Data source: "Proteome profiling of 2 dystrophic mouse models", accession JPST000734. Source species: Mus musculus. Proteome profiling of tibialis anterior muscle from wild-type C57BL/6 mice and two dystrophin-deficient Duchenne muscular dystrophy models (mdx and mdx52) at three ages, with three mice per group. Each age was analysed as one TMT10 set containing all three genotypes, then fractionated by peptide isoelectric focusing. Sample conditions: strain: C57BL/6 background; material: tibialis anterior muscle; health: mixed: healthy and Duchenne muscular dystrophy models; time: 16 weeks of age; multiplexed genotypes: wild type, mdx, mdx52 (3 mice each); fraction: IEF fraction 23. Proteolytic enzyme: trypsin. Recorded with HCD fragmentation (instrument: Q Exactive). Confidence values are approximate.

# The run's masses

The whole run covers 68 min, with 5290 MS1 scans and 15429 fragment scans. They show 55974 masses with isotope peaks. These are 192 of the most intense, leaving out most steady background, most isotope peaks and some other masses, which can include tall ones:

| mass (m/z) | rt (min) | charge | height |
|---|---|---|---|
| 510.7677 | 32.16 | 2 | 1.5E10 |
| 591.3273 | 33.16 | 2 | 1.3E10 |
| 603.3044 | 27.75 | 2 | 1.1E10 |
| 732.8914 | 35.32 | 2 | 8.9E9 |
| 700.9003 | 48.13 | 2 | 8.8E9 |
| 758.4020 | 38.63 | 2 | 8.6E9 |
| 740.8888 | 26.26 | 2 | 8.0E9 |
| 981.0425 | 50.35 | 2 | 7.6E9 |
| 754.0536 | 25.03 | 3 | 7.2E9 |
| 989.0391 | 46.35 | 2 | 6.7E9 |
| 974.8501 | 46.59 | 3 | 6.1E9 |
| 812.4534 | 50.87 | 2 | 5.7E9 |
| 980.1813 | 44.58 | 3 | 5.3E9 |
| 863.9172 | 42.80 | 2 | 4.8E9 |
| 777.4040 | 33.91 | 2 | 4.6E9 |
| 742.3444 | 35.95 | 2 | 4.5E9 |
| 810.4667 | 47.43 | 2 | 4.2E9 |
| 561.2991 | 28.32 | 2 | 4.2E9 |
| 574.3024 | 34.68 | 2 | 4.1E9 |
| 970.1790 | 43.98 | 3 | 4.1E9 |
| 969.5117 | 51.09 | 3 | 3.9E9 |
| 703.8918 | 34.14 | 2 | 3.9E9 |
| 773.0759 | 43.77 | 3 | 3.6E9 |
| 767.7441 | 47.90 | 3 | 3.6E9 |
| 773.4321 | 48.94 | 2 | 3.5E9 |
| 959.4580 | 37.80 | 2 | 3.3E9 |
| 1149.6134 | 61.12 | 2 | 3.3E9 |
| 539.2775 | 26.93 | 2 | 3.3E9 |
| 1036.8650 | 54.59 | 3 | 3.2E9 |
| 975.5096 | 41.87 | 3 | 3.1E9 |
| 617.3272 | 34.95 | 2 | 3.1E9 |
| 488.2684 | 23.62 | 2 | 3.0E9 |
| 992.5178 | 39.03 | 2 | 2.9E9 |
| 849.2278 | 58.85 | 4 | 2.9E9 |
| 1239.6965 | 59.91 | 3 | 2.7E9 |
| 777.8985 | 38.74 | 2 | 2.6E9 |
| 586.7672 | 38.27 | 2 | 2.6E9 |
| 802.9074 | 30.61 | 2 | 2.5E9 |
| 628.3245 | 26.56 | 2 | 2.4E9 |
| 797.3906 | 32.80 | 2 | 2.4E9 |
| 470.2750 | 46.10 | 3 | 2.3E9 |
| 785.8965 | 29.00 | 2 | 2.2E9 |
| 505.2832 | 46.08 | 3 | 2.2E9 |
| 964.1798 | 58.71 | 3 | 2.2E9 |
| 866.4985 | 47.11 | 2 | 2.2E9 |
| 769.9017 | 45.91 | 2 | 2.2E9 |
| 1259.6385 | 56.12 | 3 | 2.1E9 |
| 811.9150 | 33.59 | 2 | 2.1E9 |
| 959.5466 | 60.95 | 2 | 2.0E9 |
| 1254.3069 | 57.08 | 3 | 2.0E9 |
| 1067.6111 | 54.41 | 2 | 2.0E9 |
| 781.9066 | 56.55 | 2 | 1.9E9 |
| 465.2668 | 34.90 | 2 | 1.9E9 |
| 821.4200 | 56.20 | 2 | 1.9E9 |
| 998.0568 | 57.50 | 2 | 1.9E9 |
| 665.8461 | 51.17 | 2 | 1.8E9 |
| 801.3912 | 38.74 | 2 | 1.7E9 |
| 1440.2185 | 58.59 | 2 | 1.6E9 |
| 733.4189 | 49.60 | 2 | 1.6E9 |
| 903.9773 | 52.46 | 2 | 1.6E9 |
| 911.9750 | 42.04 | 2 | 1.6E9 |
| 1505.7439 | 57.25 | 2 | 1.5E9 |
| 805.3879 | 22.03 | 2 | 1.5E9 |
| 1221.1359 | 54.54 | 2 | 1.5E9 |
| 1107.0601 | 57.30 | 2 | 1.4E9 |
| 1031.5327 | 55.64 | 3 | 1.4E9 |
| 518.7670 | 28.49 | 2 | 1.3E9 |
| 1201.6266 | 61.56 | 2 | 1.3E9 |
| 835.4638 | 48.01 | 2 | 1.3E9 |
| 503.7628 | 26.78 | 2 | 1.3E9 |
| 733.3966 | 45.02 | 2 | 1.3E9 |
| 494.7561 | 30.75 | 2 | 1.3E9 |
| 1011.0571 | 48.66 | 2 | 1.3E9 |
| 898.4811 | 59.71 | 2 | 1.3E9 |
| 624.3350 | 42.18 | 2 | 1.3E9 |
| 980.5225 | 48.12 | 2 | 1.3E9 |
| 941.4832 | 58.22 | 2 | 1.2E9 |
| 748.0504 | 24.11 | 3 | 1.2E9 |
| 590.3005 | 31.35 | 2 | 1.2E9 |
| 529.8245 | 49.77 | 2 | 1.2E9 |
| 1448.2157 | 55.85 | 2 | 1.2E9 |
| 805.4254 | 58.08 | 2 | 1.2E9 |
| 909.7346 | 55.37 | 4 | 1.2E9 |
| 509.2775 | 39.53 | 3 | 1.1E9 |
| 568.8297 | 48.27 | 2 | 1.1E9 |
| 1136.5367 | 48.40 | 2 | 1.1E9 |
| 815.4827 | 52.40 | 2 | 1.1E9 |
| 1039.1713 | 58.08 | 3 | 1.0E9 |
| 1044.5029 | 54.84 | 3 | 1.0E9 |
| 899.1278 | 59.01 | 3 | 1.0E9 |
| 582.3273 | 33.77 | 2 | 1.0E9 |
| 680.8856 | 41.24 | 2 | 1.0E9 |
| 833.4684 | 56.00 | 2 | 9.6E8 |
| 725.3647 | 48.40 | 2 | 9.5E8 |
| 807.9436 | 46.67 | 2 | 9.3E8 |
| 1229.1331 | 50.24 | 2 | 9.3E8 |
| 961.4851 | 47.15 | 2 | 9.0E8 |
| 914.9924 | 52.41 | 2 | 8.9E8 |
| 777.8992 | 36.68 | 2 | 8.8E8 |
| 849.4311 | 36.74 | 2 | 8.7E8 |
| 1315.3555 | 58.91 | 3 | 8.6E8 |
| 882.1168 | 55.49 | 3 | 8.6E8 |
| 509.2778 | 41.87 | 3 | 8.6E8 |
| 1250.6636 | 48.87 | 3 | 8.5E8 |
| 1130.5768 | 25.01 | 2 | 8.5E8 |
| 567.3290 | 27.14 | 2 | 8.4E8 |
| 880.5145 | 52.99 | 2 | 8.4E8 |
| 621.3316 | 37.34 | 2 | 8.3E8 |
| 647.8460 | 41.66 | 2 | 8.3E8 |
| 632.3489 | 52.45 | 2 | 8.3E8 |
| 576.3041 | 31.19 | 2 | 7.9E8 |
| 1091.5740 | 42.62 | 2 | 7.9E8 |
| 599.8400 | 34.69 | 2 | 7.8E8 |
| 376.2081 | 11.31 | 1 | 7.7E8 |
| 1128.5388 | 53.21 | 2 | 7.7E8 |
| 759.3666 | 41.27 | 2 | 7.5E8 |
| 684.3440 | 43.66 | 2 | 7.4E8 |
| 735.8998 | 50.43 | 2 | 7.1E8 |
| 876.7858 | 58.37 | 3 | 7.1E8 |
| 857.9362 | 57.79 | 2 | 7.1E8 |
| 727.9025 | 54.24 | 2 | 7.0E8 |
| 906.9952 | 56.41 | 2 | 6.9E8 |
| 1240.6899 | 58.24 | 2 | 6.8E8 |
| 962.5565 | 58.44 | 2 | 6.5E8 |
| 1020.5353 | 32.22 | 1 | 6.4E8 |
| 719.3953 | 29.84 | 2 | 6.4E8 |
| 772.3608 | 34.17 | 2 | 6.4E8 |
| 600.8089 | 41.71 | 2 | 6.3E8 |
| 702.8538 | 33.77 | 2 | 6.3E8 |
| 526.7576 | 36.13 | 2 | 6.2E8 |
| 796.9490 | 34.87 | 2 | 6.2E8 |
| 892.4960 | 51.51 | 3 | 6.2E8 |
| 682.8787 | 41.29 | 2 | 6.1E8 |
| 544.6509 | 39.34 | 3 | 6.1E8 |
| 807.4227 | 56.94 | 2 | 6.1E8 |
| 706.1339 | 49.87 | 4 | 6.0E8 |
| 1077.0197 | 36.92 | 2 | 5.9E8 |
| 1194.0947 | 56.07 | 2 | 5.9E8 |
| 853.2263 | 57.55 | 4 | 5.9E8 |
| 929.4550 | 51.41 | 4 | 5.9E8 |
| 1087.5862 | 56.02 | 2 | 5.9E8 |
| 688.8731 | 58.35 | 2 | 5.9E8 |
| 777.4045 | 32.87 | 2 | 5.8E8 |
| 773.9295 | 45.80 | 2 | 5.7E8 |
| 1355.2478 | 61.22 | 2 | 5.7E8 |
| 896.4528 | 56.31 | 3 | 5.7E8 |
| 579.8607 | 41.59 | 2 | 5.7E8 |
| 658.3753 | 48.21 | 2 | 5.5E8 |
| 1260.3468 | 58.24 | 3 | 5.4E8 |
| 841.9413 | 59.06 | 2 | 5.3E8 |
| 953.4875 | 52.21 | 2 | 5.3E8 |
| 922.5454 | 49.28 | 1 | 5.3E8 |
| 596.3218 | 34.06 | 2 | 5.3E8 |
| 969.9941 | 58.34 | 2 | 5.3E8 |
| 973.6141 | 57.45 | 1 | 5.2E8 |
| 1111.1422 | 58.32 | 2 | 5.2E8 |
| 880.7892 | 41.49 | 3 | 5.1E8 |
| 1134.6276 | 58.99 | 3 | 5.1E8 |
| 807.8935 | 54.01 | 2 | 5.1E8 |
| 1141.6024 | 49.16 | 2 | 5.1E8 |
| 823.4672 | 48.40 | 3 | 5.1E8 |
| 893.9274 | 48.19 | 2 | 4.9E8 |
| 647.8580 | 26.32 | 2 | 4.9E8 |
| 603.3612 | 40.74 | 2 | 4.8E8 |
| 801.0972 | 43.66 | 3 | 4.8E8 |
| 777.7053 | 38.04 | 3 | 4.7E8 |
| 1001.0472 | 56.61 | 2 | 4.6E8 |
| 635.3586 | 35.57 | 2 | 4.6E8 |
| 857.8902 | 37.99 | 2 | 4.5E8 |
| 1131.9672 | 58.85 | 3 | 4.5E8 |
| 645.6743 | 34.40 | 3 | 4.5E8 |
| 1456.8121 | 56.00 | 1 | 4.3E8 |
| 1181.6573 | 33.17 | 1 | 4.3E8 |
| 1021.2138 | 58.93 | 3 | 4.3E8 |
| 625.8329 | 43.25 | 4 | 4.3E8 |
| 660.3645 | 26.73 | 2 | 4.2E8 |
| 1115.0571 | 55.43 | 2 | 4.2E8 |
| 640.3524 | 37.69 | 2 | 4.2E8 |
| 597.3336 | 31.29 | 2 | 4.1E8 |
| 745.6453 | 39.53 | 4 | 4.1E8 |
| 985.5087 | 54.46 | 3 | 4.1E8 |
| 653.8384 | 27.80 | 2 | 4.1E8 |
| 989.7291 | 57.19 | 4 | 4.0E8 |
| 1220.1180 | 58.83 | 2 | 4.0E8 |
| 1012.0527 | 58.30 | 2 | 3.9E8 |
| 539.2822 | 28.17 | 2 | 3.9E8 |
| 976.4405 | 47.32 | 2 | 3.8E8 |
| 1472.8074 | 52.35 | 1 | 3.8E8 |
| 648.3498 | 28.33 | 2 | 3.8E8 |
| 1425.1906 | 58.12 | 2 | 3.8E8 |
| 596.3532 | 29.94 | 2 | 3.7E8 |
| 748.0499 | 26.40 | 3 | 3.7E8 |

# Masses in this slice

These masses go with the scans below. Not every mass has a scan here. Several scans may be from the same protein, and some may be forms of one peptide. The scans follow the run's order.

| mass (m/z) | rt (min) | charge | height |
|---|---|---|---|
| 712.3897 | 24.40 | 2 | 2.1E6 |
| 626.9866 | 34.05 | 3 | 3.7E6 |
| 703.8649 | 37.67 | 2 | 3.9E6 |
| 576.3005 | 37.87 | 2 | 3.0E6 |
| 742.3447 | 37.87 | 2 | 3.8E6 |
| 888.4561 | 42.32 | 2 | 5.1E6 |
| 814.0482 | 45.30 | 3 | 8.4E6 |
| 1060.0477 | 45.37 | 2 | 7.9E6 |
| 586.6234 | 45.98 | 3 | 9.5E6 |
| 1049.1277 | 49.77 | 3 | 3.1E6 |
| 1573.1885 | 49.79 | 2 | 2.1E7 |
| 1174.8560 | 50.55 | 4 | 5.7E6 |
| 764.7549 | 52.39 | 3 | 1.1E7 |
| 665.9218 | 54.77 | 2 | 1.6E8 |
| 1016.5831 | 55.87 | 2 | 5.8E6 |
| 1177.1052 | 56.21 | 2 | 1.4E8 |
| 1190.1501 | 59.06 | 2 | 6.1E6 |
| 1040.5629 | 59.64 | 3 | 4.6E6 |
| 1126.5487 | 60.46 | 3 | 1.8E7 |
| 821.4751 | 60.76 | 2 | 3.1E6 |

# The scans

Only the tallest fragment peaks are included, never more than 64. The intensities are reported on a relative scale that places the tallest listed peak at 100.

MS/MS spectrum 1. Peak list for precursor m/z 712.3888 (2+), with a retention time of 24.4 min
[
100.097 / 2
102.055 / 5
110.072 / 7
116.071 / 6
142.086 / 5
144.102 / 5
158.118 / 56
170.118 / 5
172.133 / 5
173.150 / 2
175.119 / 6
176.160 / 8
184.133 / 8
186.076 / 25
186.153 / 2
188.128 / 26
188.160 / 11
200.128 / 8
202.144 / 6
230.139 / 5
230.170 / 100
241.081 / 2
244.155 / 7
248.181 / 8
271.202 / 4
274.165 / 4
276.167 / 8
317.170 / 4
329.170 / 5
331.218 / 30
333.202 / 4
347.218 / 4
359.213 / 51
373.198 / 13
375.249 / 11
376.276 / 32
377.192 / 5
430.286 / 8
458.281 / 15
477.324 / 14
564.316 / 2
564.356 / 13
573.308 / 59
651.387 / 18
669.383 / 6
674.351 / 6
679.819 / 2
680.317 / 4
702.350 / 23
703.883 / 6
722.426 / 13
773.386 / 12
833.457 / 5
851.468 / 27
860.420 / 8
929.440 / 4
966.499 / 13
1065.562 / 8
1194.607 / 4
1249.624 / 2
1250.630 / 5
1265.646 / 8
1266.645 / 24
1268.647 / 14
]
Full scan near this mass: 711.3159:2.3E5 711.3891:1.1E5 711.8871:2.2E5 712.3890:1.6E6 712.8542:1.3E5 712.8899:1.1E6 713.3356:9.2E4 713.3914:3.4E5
Assignment: [+229.1629]-EVDEASSTK[+229.1629] (99%)
Matched peaks: 102.055 is Imm-E; 230.170 is whole tag; 331.218 is a1+; 359.213 is b1+; 376.276 is y1+; 430.286 is a2+; 458.281 is b2+; 477.324 is y2+; 564.356 is y3+; 573.308 is b3+; 651.387 is y4+; 702.350 is b4+; 722.426 is y5+; 773.386 is b5+; 833.457 is y6-H2O+; 851.468 is y6+; 860.420 is b6+; 929.440 is b7-H2O+; 966.499 is y7+; 1065.562 is y8+

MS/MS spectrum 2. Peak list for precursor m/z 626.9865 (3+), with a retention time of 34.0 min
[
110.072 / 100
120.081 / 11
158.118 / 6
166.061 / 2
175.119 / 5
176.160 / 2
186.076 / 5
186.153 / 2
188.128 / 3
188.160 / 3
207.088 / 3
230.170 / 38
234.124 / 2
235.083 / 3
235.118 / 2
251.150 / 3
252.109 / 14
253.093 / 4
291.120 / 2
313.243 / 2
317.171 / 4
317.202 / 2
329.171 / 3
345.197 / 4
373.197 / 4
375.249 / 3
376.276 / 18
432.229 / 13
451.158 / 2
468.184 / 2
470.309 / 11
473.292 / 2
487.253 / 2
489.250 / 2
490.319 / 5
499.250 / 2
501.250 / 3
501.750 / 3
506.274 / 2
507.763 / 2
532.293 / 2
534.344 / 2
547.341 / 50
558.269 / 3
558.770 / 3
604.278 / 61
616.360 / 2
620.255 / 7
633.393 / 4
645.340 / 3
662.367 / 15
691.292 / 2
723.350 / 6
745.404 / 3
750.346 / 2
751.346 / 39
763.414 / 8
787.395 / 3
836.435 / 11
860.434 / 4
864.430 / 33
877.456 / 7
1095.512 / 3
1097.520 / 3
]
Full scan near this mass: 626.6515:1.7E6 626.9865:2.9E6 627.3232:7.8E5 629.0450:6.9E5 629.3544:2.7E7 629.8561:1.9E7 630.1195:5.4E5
Assignment: [+229.1629]-SDGDFLHNTN[+0.9840]GNK[+229.1629] via the M+1 peak (90%)
Matched peaks: 110.072 is Imm-H; 120.081 is Imm-F; 230.170 is whole tag; 251.150 is internal-LH; 252.109 is internal-HN; 317.202 is b1+; 376.276 is y1+; 432.229 is b2+; 468.184 is internal-HNTN[+0.9840]; 473.292 is y2-NH3+; 489.250 is b3+; 490.319 is y2+; 499.250 is y7-NH3++; 501.250 is b7++; 501.750 is b7++ 13C; 507.763 is y7++; 547.341 is y3+; 558.269 is b8++; 558.770 is b8++ 13C; 604.278 is b4+; 645.340 is y4-NH3+; 662.367 is y4+; 723.350 is a5+; 745.404 is y5-H2O+; 751.346 is b5+; 763.414 is y5+; 836.435 is a6+; 860.434 is y6-NH3+; 864.430 is b6+; 877.456 is y6+; 1097.520 is b8-H2O+

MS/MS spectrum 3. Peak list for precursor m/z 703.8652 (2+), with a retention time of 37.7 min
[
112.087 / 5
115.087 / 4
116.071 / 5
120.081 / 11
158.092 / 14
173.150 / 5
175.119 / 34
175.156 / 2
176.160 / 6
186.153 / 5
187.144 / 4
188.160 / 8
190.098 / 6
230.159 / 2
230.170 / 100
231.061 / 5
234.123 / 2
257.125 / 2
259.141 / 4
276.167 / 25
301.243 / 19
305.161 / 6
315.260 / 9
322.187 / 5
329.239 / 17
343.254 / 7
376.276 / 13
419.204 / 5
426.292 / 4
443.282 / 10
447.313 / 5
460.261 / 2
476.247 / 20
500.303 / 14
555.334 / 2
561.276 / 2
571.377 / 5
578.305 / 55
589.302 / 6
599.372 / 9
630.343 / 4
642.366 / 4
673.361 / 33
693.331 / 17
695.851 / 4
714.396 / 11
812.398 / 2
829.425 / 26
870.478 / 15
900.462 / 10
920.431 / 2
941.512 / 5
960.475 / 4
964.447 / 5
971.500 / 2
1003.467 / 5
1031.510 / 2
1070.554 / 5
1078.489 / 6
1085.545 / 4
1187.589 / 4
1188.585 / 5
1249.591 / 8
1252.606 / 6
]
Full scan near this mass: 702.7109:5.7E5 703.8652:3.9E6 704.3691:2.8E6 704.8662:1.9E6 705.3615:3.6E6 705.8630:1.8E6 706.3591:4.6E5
Assignment: [+229.1629]-VNGVDDAANFR (99%)
Matched peaks: 112.087 is Imm-R-NH3; 120.081 is Imm-F; 158.092 is y1-NH3+; 175.119 is y1+; 230.170 is whole tag; 231.061 is internal-DD; 257.125 is internal-AAN; 301.243 is a1+; 305.161 is y2-NH3+; 322.187 is y2+; 329.239 is b1+; 419.204 is y3-NH3+; 443.282 is b2+; 500.303 is b3+; 561.276 is y5-NH3+; 571.377 is a4+; 578.305 is y5+; 599.372 is b4+; 693.331 is y6+; 714.396 is b5+; 812.398 is b6-NH3+; 829.425 is b6+; 900.462 is b7+; 964.447 is y9+; 971.500 is b8+; 1078.489 is y10+; 1085.545 is b9+

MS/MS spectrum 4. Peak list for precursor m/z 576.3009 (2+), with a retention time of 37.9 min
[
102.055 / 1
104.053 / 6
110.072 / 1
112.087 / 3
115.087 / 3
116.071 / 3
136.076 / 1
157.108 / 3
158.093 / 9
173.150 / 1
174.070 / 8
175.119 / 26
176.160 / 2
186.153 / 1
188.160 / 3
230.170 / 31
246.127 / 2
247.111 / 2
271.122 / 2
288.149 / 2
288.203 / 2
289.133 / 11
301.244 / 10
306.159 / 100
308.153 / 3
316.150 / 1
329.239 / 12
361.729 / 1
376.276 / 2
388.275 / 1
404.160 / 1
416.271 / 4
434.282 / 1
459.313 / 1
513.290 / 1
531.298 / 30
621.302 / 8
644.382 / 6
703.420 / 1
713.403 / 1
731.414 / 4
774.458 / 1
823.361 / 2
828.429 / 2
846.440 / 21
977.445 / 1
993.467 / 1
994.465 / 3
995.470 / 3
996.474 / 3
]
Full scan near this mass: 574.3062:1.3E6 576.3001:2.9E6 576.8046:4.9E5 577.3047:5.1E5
Assignment: [+229.1629]-VSDLSDMR (99%)
Matched peaks: 104.053 is Imm-M; 112.087 is Imm-R-NH3; 157.108 is y1-H2O+; 158.093 is y1-NH3+; 175.119 is y1+; 230.170 is whole tag; 288.149 is y2-H2O+; 289.133 is y2-NH3+; 301.244 is a1+; 306.159 is y2+; 316.150 is internal-SDL; 329.239 is b1+; 388.275 is a2+; 404.160 is y3-NH3+; 416.271 is b2+; 513.290 is b3-H2O+; 531.298 is b3+; 621.302 is y5+; 644.382 is b4+; 703.420 is a5+; 713.403 is b5-H2O+; 731.414 is b5+; 823.361 is y7+; 828.429 is b6-H2O+; 846.440 is b6+

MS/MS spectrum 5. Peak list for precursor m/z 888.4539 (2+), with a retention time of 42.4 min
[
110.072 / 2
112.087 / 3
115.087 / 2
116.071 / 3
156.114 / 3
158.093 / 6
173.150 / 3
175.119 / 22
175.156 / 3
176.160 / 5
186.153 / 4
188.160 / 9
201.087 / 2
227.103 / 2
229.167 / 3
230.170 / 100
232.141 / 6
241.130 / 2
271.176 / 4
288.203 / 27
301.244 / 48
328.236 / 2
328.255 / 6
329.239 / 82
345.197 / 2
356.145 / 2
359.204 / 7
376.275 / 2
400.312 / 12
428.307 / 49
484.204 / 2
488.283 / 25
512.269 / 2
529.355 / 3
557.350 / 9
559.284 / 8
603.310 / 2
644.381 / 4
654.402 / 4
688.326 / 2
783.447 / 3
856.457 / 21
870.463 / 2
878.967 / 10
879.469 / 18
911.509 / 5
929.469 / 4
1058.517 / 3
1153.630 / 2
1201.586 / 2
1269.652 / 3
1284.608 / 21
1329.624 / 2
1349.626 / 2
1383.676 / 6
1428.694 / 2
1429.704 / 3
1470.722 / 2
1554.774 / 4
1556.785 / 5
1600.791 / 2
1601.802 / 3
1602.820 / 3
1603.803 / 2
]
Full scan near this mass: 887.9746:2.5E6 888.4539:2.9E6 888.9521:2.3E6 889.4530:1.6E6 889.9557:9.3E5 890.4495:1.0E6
Assignment: [+229.1629]-VVPEEQLEAETM[+15.9949]R (99%)
Matched peaks: 112.087 is Imm-R-NH3; 158.093 is y1-NH3+; 175.119 is y1+; 230.170 is whole tag; 301.244 is a1+; 329.239 is b1+; 356.145 is internal-PEE; 359.204 is y3-CH4SO+; 400.312 is a2+; 428.307 is b2+; 484.204 is internal-PEEQ; 559.284 is y5-CH4SO+; 654.402 is b4+; 688.326 is y6-CH4SO+; 783.447 is b5+; 856.457 is parent-CH4SO++; 911.509 is b6+; 929.469 is y8-CH4SO+; 1058.517 is y9-CH4SO+; 1153.630 is b8+; 1284.608 is y11-CH4SO+; 1383.676 is y12-CH4SO+; 1601.802 is b12+

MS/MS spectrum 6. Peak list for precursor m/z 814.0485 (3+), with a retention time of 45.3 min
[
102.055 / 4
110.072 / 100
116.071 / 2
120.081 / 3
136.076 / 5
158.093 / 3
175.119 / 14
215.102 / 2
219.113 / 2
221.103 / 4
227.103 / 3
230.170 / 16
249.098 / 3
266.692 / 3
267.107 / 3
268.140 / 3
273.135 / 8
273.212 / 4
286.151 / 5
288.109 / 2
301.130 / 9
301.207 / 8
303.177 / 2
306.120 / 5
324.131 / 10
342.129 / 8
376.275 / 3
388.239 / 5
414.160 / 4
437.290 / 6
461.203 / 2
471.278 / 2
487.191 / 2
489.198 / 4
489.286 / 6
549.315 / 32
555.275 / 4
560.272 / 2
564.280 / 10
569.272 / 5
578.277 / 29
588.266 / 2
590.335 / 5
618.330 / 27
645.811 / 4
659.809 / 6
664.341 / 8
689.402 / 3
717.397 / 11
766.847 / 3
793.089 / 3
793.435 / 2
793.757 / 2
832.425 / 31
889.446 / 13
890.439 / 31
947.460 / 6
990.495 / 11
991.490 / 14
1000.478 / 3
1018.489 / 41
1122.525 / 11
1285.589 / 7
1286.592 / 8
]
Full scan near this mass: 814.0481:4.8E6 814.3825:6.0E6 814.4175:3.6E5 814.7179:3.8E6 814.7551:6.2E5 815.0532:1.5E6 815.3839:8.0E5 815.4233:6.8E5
Assignment: [+229.1629]-ASTEVDGEHYMTPEDFVQR (99%)
Matched peaks: 102.055 is Imm-E; 110.072 is Imm-H; 120.081 is Imm-F; 136.076 is Imm-Y; 158.093 is y1-NH3+; 175.119 is y1+; 215.102 is internal-VD; 227.103 is internal-PE; 230.170 is whole tag; 249.098 is internal-EH-H2O; 267.107 is internal-EH; 273.135 is internal-HY-CO; 273.212 is a1+; 286.151 is y2-NH3+; 301.130 is internal-HY; 301.207 is b1+; 303.177 is y2+; 306.120 is internal-GEH-H2O; 324.131 is internal-GEH; 342.129 is internal-PED; 388.239 is b2+; 471.278 is b3-H2O+; 487.191 is internal-GEHY; 489.198 is internal-PEDF; 489.286 is b3+; 549.315 is y4+; 569.272 is b9-H2O++; 578.277 is b9++; 588.266 is internal-PEDFV; 590.335 is a4+; 618.330 is b4+; 659.809 is b10++; 664.341 is y5+; 689.402 is a5+; 717.397 is b5+; 766.847 is b12-H2O++; 832.425 is b6+; 889.446 is b7+; 890.439 is y7+; 990.495 is a8+; 991.490 is y8+; 1000.478 is b8-H2O+; 1018.489 is b8+; 1122.525 is y9+; 1285.589 is y10+; 1286.592 is y10+ 13C

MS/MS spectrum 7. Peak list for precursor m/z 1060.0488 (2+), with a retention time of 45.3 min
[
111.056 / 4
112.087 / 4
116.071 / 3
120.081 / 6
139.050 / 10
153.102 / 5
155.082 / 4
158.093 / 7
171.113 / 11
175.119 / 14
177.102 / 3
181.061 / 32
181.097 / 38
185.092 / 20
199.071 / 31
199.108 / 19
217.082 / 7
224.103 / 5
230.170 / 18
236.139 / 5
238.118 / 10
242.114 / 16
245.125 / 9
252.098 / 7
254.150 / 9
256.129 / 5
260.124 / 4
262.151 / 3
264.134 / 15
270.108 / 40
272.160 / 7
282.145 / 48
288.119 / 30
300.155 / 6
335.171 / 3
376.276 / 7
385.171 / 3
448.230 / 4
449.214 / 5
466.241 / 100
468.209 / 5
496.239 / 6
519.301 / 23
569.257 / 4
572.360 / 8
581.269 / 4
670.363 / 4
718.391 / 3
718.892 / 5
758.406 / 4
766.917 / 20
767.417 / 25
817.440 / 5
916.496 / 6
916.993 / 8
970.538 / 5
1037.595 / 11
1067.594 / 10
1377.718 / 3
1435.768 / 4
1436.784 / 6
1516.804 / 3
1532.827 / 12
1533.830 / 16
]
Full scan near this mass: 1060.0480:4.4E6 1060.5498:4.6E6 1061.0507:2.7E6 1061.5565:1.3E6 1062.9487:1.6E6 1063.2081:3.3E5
Assignment: [+42.0106]-SSAPTTPPSVDK[+229.1629]VDGFSR (99%)
Matched peaks: 112.087 is Imm-R-NH3; 120.081 is Imm-F; 158.093 is y1-NH3+; 171.113 is internal-PT-CO; 175.119 is y1+; 181.097 is internal-PT-H2O; 185.092 is internal-PS; 199.071 is b2-H2O+; 199.108 is internal-PT; 217.082 is b2+; 230.170 is whole tag; 238.118 is internal-SAP-H2O; 245.125 is y2-NH3+; 256.129 is internal-SAP; 260.124 is a3+; 262.151 is y2+; 264.134 is internal-PPS-H2O; 270.108 is b3-H2O+; 282.145 is internal-PPS; 288.119 is b3+; 300.155 is internal-PTT; 385.171 is b4+; 448.230 is y4-H2O+; 449.214 is y4-NH3+; 466.241 is y4+; 468.209 is b5-H2O+; 496.239 is internal-PPSVD; 569.257 is b6-H2O+; 572.360 is internal-VDK[+229.1629]; 581.269 is y5+; 718.391 is y11++; 758.406 is y12-NH3++; 766.917 is y12++; 767.417 is y12++ 13C; 817.440 is y13++; 916.496 is y15++; 916.993 is y15++ 13C; 1037.595 is y7+; 1435.768 is y11+; 1436.784 is y11+ 13C; 1532.827 is y12+; 1533.830 is y12+ 13C

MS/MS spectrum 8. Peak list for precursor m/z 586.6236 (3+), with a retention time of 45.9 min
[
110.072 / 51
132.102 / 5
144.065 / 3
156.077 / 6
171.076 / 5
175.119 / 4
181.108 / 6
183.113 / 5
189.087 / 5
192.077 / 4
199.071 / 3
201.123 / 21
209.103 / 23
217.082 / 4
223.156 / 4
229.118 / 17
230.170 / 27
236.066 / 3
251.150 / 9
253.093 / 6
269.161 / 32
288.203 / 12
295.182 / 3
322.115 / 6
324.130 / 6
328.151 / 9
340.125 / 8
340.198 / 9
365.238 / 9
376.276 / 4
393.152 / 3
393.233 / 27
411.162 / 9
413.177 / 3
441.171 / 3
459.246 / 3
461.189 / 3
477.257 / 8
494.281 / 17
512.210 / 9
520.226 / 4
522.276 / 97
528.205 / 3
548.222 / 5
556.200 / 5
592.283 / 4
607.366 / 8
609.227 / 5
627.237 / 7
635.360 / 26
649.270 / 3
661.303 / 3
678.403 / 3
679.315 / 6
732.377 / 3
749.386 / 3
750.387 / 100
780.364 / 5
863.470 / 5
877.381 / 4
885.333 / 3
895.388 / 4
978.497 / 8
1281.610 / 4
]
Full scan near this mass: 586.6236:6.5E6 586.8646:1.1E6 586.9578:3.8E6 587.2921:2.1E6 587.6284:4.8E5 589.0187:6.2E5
Assignment: [+229.1629]-YEIDLDTSDHAHL (99%)
Matched peaks: 110.072 is Imm-H; 132.102 is y1+; 171.076 is internal-TS-H2O; 181.108 is internal-HA-CO; 189.087 is internal-TS; 199.071 is internal-DT-H2O; 201.123 is internal-ID-CO; 209.103 is internal-HA; 217.082 is internal-DT; 229.118 is internal-ID; 230.170 is whole tag; 251.150 is y2-H2O+; 253.093 is internal-DH; 269.161 is y2+; 322.115 is internal-SDH-H2O; 324.130 is internal-DHA; 340.125 is internal-SDH; 340.198 is y3+; 365.238 is a1+; 393.233 is b1+; 411.162 is internal-SDHA; 441.171 is internal-TSDH; 459.246 is y4-H2O+; 461.189 is internal-DHAH; 477.257 is y4+; 494.281 is a2+; 522.276 is b2+; 592.283 is y5+; 607.366 is a3+; 635.360 is b3+; 661.303 is y6-H2O+; 679.315 is y6+; 732.377 is b4-H2O+; 750.387 is b4+; 780.364 is y7+; 863.470 is b5+; 877.381 is y8-H2O+; 895.388 is y8+; 978.497 is b6+; 1281.610 is b9+

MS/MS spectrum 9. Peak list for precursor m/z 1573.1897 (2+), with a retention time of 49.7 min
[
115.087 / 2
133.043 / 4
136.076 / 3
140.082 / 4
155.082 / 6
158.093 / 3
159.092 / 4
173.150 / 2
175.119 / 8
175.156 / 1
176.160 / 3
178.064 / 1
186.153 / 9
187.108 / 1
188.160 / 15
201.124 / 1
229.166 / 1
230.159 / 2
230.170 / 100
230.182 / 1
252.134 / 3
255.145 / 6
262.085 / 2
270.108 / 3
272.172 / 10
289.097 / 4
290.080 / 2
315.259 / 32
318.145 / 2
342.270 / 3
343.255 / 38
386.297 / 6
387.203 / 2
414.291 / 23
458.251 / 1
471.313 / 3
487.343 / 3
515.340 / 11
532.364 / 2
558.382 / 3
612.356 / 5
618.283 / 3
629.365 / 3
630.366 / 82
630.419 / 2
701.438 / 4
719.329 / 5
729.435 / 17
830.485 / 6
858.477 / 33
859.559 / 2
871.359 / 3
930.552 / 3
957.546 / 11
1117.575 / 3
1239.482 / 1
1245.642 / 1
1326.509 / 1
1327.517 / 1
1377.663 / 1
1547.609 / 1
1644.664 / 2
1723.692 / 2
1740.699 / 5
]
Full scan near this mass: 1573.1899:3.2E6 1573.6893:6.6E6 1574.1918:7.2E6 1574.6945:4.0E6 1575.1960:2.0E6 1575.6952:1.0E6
Assignment: [+229.1629]-IATDVEVC[+57.0215]QC[+57.0215]PPGYSGSSC[+57.0215]ETC[+57.0215]WPR (99%)
Matched peaks: 133.043 is Imm-C(cam); 136.076 is Imm-Y; 155.082 is internal-PG; 158.093 is y1-NH3+; 159.092 is Imm-W; 175.119 is y1+; 230.170 is whole tag; 252.134 is internal-PPG; 255.145 is y2-NH3+; 262.085 is internal-TC[+57.0215]; 272.172 is y2+; 289.097 is internal-C[+57.0215]Q; 290.080 is internal-C[+57.0215]E; 315.259 is a1+; 318.145 is internal-PGY; 343.255 is b1+; 386.297 is a2+; 414.291 is b2+; 458.251 is y3+; 487.343 is a3+; 515.340 is b3+; 612.356 is b4-H2O+; 618.283 is y4+; 630.366 is b4+; 701.438 is a5+; 719.329 is y5+; 729.435 is b5+; 830.485 is a6+; 858.477 is b6+; 957.546 is b7+; 1117.575 is b8+; 1239.482 is y10+; 1245.642 is b9+; 1326.509 is y11+; 1327.517 is y11+ 13C; 1723.692 is y15-NH3+; 1740.699 is y15+

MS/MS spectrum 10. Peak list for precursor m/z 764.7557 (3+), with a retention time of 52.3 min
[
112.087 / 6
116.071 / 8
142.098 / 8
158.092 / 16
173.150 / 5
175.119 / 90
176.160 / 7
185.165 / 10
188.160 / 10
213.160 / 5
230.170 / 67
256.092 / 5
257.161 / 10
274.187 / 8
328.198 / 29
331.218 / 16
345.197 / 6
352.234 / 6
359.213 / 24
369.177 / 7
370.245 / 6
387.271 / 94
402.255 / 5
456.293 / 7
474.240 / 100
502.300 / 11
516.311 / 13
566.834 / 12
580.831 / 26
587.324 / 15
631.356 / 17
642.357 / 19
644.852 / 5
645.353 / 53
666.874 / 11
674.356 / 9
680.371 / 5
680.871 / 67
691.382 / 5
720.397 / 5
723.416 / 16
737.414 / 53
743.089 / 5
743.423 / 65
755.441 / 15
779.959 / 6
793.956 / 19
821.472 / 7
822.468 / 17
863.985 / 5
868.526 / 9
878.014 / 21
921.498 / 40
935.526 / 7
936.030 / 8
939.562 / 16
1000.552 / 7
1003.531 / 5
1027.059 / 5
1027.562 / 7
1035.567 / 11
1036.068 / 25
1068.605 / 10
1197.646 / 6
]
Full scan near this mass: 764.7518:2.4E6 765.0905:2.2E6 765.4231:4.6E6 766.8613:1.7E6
Assignment: [+229.1629]-EDISK[+229.1629]EEALLGM[+15.9949]DLVR (99%)
Matched peaks: 112.087 is Imm-R-NH3; 158.092 is y1-NH3+; 175.119 is y1+; 185.165 is internal-LV-CO; 213.160 is internal-LV; 230.170 is whole tag; 257.161 is y2-NH3+; 274.187 is y2+; 331.218 is a1+; 359.213 is b1+; 370.245 is y3-NH3+; 387.271 is y3+; 474.240 is b2+; 502.300 is y4+; 516.311 is b5++; 580.831 is b6++; 587.324 is b3+; 642.357 is y6-CH4SO+; 645.353 is b7++; 674.356 is b4+; 680.871 is b8++; 737.414 is b9++; 743.423 is parent-CH4SO+++; 755.441 is y7-CH4SO+; 793.956 is b10++; 822.468 is b11++; 868.526 is y8-CH4SO+; 939.562 is y9-CH4SO+; 1068.605 is y10-CH4SO+; 1197.646 is y11-CH4SO+

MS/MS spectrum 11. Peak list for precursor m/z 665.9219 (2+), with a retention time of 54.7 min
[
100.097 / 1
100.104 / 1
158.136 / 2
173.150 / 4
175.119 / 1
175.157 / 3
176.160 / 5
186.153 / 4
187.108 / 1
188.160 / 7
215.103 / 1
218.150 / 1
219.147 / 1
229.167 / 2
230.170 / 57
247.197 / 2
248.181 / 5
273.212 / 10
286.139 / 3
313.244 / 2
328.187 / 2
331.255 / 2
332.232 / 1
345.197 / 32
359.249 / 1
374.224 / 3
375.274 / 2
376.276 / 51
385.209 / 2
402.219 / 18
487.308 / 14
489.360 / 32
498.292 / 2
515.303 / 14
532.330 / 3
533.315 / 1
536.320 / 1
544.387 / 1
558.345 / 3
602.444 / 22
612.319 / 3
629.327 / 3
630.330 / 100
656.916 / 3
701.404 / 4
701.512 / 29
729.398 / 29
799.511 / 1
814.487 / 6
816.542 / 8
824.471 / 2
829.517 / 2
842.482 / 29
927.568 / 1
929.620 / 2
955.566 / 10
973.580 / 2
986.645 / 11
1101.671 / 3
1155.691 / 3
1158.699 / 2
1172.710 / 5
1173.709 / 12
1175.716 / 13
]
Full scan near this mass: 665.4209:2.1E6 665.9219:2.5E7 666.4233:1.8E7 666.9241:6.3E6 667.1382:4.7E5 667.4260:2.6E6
Assignment: [+229.1629]-N[+0.9840]GLDVLLK[+229.1629] (99%)
Matched peaks: 187.108 is internal-DV-CO; 215.103 is internal-DV; 230.170 is whole tag; 286.139 is internal-GLD; 328.187 is internal-LDV; 345.197 is b1+; 359.249 is y1-NH3+; 374.224 is a2+; 376.276 is y1+; 385.209 is internal-GLDV; 402.219 is b2+; 487.308 is a3+; 489.360 is y2+; 515.303 is b3+; 602.444 is y3+; 612.319 is b4-H2O+; 630.330 is b4+; 656.916 is parent-H2O++; 701.404 is a5+; 701.512 is y4+; 729.398 is b5+; 799.511 is y5-NH3+; 814.487 is a6+; 816.542 is y5+; 824.471 is b6-H2O+; 842.482 is b6+; 927.568 is a7+; 929.620 is y6+; 955.566 is b7+; 986.645 is y7+

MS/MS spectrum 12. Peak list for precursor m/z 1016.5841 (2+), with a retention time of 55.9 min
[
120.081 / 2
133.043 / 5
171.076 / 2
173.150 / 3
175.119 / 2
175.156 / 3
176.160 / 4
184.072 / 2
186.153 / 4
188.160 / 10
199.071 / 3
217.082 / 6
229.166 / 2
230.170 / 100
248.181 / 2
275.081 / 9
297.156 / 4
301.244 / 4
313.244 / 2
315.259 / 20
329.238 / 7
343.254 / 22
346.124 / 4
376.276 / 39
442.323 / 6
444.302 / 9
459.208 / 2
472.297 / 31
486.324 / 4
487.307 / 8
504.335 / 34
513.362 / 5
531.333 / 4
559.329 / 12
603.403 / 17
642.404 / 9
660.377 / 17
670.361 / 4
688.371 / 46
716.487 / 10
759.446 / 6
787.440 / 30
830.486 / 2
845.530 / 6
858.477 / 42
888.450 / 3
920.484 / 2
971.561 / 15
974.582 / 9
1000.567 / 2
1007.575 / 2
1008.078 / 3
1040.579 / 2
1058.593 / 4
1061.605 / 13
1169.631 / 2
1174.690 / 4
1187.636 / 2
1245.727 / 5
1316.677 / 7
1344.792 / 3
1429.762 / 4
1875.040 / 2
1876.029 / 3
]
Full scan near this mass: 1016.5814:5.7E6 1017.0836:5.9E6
Assignment: [+229.1629]-LESEVAISEELVQK[+229.1629] (99%)
Matched peaks: 199.071 is internal-ES-H2O; 217.082 is internal-ES; 230.170 is whole tag; 315.259 is a1+; 343.254 is b1+; 346.124 is internal-ESE; 376.276 is y1+; 444.302 is a2+; 459.208 is internal-ISEE; 472.297 is b2+; 486.324 is y2-H2O+; 487.307 is y2-NH3+; 504.335 is y2+; 531.333 is a3+; 559.329 is b3+; 603.403 is y3+; 660.377 is a4+; 670.361 is b4-H2O+; 688.371 is b4+; 716.487 is y4+; 759.446 is a5+; 787.440 is b5+; 830.486 is a6+; 845.530 is y5+; 858.477 is b6+; 971.561 is b7+; 1007.575 is parent-H2O++; 1008.078 is parent-NH3++; 1040.579 is b8-H2O+; 1058.593 is b8+; 1061.605 is y7+; 1169.631 is b9-H2O+; 1174.690 is y8+; 1187.636 is b9+; 1245.727 is y9+; 1316.677 is b10+; 1344.792 is y10+; 1429.762 is b11+

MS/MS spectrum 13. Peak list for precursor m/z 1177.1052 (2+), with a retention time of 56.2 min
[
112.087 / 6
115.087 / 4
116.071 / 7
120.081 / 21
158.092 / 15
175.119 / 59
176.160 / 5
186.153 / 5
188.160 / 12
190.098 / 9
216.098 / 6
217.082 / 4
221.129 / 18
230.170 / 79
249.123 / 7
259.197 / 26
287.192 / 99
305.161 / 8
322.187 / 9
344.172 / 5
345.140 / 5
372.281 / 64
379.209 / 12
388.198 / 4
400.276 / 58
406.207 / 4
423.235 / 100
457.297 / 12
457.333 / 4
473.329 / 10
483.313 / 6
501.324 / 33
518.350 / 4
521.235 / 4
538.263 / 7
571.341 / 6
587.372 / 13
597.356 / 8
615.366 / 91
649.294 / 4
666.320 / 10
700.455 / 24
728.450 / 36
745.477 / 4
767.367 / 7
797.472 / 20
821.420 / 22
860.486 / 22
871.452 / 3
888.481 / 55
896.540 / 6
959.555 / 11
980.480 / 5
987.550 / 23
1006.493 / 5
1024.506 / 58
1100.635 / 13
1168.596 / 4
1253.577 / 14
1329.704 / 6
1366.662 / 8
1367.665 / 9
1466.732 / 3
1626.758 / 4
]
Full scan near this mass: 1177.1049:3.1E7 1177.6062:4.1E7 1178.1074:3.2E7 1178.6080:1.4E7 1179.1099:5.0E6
Assignment: [+229.1629]-GITNLC[+57.0215]VIGGDGSLTGADTFR (99%)
Matched peaks: 112.087 is Imm-R-NH3; 120.081 is Imm-F; 158.092 is y1-NH3+; 175.119 is y1+; 216.098 is internal-TN; 217.082 is internal-DT; 221.129 is internal-TF-CO; 230.170 is whole tag; 249.123 is internal-TF; 259.197 is a1+; 287.192 is b1+; 305.161 is y2-NH3+; 322.187 is y2+; 345.140 is internal-TGAD; 372.281 is a2+; 400.276 is b2+; 406.207 is y3-NH3+; 423.235 is y3+; 473.329 is a3+; 483.313 is b3-H2O+; 501.324 is b3+; 521.235 is y4-NH3+; 538.263 is y4+; 587.372 is a4+; 597.356 is b4-H2O+; 615.366 is b4+; 649.294 is y6-NH3+; 666.320 is y6+; 700.455 is a5+; 728.450 is b5+; 767.367 is y7+; 860.486 is a6+; 871.452 is b6-NH3+; 888.481 is b6+; 959.555 is a7+; 987.550 is b7+; 1006.493 is y10-H2O+; 1024.506 is y10+; 1100.635 is b8+; 1168.596 is parent-NH3++; 1253.577 is y13+; 1329.704 is b11+; 1366.662 is y14+; 1367.665 is y14+ 13C

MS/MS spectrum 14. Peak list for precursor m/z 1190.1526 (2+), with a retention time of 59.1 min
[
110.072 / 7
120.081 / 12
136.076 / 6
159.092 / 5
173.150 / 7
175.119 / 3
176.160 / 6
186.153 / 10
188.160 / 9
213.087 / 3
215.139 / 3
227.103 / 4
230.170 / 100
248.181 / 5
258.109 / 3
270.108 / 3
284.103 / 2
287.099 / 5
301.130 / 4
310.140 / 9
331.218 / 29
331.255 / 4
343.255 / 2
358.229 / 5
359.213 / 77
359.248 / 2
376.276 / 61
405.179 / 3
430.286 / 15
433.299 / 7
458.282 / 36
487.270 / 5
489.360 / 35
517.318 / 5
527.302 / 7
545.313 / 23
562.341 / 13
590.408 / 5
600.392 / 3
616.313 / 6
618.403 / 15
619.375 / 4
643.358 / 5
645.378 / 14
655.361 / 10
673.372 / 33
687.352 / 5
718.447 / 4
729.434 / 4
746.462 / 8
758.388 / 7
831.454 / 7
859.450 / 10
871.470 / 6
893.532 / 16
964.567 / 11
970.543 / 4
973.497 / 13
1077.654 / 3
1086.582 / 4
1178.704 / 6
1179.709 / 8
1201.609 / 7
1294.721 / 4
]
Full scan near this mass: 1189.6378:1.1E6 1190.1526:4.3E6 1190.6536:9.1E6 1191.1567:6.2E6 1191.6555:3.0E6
Assignment: [+229.1629]-EVSQWNLDTLAFQELK[+229.1629] (99%)
Matched peaks: 120.081 is Imm-F; 159.092 is Imm-W; 215.139 is internal-TL; 230.170 is whole tag; 258.109 is internal-QE; 301.130 is internal-WN; 331.218 is a1+; 359.213 is b1+; 359.248 is y1-NH3+; 376.276 is y1+; 405.179 is internal-FQE; 430.286 is a2+; 458.282 is b2+; 489.360 is y2+; 517.318 is a3+; 527.302 is b3-H2O+; 545.313 is b3+; 600.392 is y3-H2O+; 618.403 is y3+; 645.378 is a4+; 655.361 is b4-H2O+; 673.372 is b4+; 729.434 is y4-NH3+; 746.462 is y4+; 831.454 is a5+; 859.450 is b5+; 893.532 is y5+; 964.567 is y6+; 973.497 is b6+; 1077.654 is y7+; 1086.582 is b7+; 1178.704 is y8+; 1179.709 is y8+ 13C; 1201.609 is b8+

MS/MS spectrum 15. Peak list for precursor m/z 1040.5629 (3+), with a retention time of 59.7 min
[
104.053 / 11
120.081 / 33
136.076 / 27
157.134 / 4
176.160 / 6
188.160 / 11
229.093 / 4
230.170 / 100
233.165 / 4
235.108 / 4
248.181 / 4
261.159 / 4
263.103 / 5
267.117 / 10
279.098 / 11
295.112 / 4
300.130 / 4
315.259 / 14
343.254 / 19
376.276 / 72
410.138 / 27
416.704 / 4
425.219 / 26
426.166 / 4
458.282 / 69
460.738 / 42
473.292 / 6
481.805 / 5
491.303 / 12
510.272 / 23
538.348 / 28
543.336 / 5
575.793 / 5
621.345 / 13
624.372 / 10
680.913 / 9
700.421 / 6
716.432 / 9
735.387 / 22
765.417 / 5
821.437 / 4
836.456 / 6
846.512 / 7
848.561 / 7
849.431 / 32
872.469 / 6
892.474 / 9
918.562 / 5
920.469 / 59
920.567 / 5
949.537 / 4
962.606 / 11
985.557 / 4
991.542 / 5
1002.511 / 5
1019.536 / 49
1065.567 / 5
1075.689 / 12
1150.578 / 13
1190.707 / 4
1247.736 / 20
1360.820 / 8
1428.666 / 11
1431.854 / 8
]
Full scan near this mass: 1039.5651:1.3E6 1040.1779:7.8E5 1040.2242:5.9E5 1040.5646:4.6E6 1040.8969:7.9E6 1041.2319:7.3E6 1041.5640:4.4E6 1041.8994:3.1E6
Assignment: [+229.1629]-LDYNNAVMYDFLALGDINK[+229.1629]DK[+229.1629] (99%)
Matched peaks: 104.053 is Imm-M; 120.081 is Imm-F; 136.076 is Imm-Y; 229.093 is internal-NN; 230.170 is whole tag; 233.165 is internal-FL-CO; 235.108 is internal-DF-CO; 261.159 is internal-FL; 263.103 is internal-DF; 267.117 is internal-MY-CO; 279.098 is internal-DY; 295.112 is internal-MY; 300.130 is internal-NNA; 315.259 is a1+; 343.254 is b1+; 376.276 is y1+; 410.138 is internal-MYD; 426.166 is internal-YDF; 458.282 is b2+; 473.292 is y2-H2O+; 481.805 is y4++; 491.303 is y2+; 538.348 is y5++; 621.345 is b3+; 624.372 is y7++; 680.913 is y8++; 700.421 is internal-DINK[+229.1629]; 716.432 is y9++; 735.387 is b4+; 821.437 is a5+; 846.512 is y11++; 848.561 is y3+; 849.431 is b5+; 892.474 is a6+; 920.469 is b6+; 962.606 is y4+; 985.557 is y13++; 991.542 is a7+; 1002.511 is b7-NH3+; 1019.536 is b7+; 1075.689 is y5+; 1150.578 is b8+; 1190.707 is y6+; 1247.736 is y7+; 1360.820 is y8+; 1428.666 is b10+; 1431.854 is y9+

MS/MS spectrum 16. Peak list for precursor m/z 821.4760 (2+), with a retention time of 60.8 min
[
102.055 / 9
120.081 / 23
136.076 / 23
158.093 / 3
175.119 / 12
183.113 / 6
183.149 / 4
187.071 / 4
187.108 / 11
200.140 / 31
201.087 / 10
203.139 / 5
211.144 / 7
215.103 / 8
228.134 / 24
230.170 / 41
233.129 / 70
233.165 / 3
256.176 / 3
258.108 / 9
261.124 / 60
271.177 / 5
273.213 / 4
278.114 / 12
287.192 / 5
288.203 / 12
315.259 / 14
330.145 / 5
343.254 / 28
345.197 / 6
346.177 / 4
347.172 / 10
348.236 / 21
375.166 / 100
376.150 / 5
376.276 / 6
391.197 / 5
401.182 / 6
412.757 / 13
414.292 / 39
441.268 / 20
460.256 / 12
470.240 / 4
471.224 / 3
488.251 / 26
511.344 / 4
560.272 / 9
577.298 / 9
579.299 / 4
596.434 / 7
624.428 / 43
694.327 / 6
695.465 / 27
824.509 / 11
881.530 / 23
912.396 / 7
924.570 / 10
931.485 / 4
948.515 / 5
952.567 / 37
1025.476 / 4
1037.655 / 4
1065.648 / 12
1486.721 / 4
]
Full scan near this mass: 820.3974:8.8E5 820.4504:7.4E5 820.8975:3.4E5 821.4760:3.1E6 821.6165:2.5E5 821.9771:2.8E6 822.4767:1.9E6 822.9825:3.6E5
Assignment: [+229.1629]-IAPLAEGALPYNLA (99%)
Matched peaks: 102.055 is Imm-E; 136.076 is Imm-Y; 203.139 is y2+; 230.170 is whole tag; 258.108 is internal-AEG; 315.259 is a1+; 343.254 is b1+; 375.166 is internal-PYN; 391.197 is internal-YNL; 414.292 is b2+; 488.251 is internal-LPYN; 511.344 is b3+; 560.272 is y5-NH3+; 577.298 is y5+; 596.434 is a4+; 624.428 is b4+; 695.465 is b5+; 824.509 is b6+; 881.530 is b7+; 924.570 is a8+; 952.567 is b8+; 1037.655 is a9+; 1065.648 is b9+

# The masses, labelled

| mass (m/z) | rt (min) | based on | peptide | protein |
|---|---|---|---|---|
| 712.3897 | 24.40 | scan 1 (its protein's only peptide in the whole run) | [+229.1629]-EVDEASSTK[+229.1629] | Prrc2c (rests on one peptide) |
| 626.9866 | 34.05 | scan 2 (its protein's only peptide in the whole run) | [+229.1629]-SDGDFLHNTN[+0.9840]GNK[+229.1629] via the M+1 peak | Cert1 (rests on one peptide) |
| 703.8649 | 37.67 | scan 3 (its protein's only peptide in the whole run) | [+229.1629]-VNGVDDAANFR | Myo1b (rests on one peptide) |
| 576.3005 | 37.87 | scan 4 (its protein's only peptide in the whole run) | [+229.1629]-VSDLSDMR | Rb1cc1 (rests on one peptide) |
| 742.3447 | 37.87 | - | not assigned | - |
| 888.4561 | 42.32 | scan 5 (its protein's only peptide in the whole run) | [+229.1629]-VVPEEQLEAETM[+15.9949]R | Echdc3 (rests on one peptide) |
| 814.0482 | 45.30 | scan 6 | [+229.1629]-ASTEVDGEHYMTPEDFVQR | Slc25a12 |
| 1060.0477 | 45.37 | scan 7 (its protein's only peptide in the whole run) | [+42.0106]-SSAPTTPPSVDK[+229.1629]VDGFSR | Ppp2r5e (rests on one peptide) |
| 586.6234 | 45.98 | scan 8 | [+229.1629]-YEIDLDTSDHAHL | Pfkm |
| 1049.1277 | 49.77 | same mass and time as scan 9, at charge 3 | [+229.1629]-IATDVEVC[+57.0215]QC[+57.0215]PPGYSGSSC[+57.0215]ETC[+57.0215]WPR | Lama2 |
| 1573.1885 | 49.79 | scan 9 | [+229.1629]-IATDVEVC[+57.0215]QC[+57.0215]PPGYSGSSC[+57.0215]ETC[+57.0215]WPR | Lama2 |
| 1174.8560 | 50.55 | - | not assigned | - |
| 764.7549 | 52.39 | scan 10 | [+229.1629]-EDISK[+229.1629]EEALLGM[+15.9949]DLVR | Scrn3 |
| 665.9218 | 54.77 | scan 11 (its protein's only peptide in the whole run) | [+229.1629]-N[+0.9840]GLDVLLK[+229.1629] | Slc25a11 (rests on one peptide) |
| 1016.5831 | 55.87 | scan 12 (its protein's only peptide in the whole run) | [+229.1629]-LESEVAISEELVQK[+229.1629] | Rtn4 (rests on one peptide) |
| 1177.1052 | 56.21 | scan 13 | [+229.1629]-GITNLC[+57.0215]VIGGDGSLTGADTFR | Pfkm |
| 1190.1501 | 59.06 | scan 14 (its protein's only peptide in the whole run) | [+229.1629]-EVSQWNLDTLAFQELK[+229.1629] | Myoc (rests on one peptide) |
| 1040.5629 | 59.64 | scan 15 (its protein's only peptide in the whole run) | [+229.1629]-LDYNNAVMYDFLALGDINK[+229.1629]DK[+229.1629] | Fam234a (rests on one peptide) |
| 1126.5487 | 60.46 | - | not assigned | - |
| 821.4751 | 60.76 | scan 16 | [+229.1629]-IAPLAEGALPYNLA | Slc25a12 |

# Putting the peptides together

- Scans 6 and 16: 2 peptides of Electrogenic aspartate/glutamate antiporter SLC25A12, mitochondrial (Slc25a12, Q8BH59). These scans cover residues 24-42 and 292-305 of its 677 residues.
- Scans 8 and 13: 2 peptides of ATP-dependent 6-phosphofructokinase, muscle type (Pfkm, P47857). These scans cover residues 109-129 and 755-767 of its 780 residues.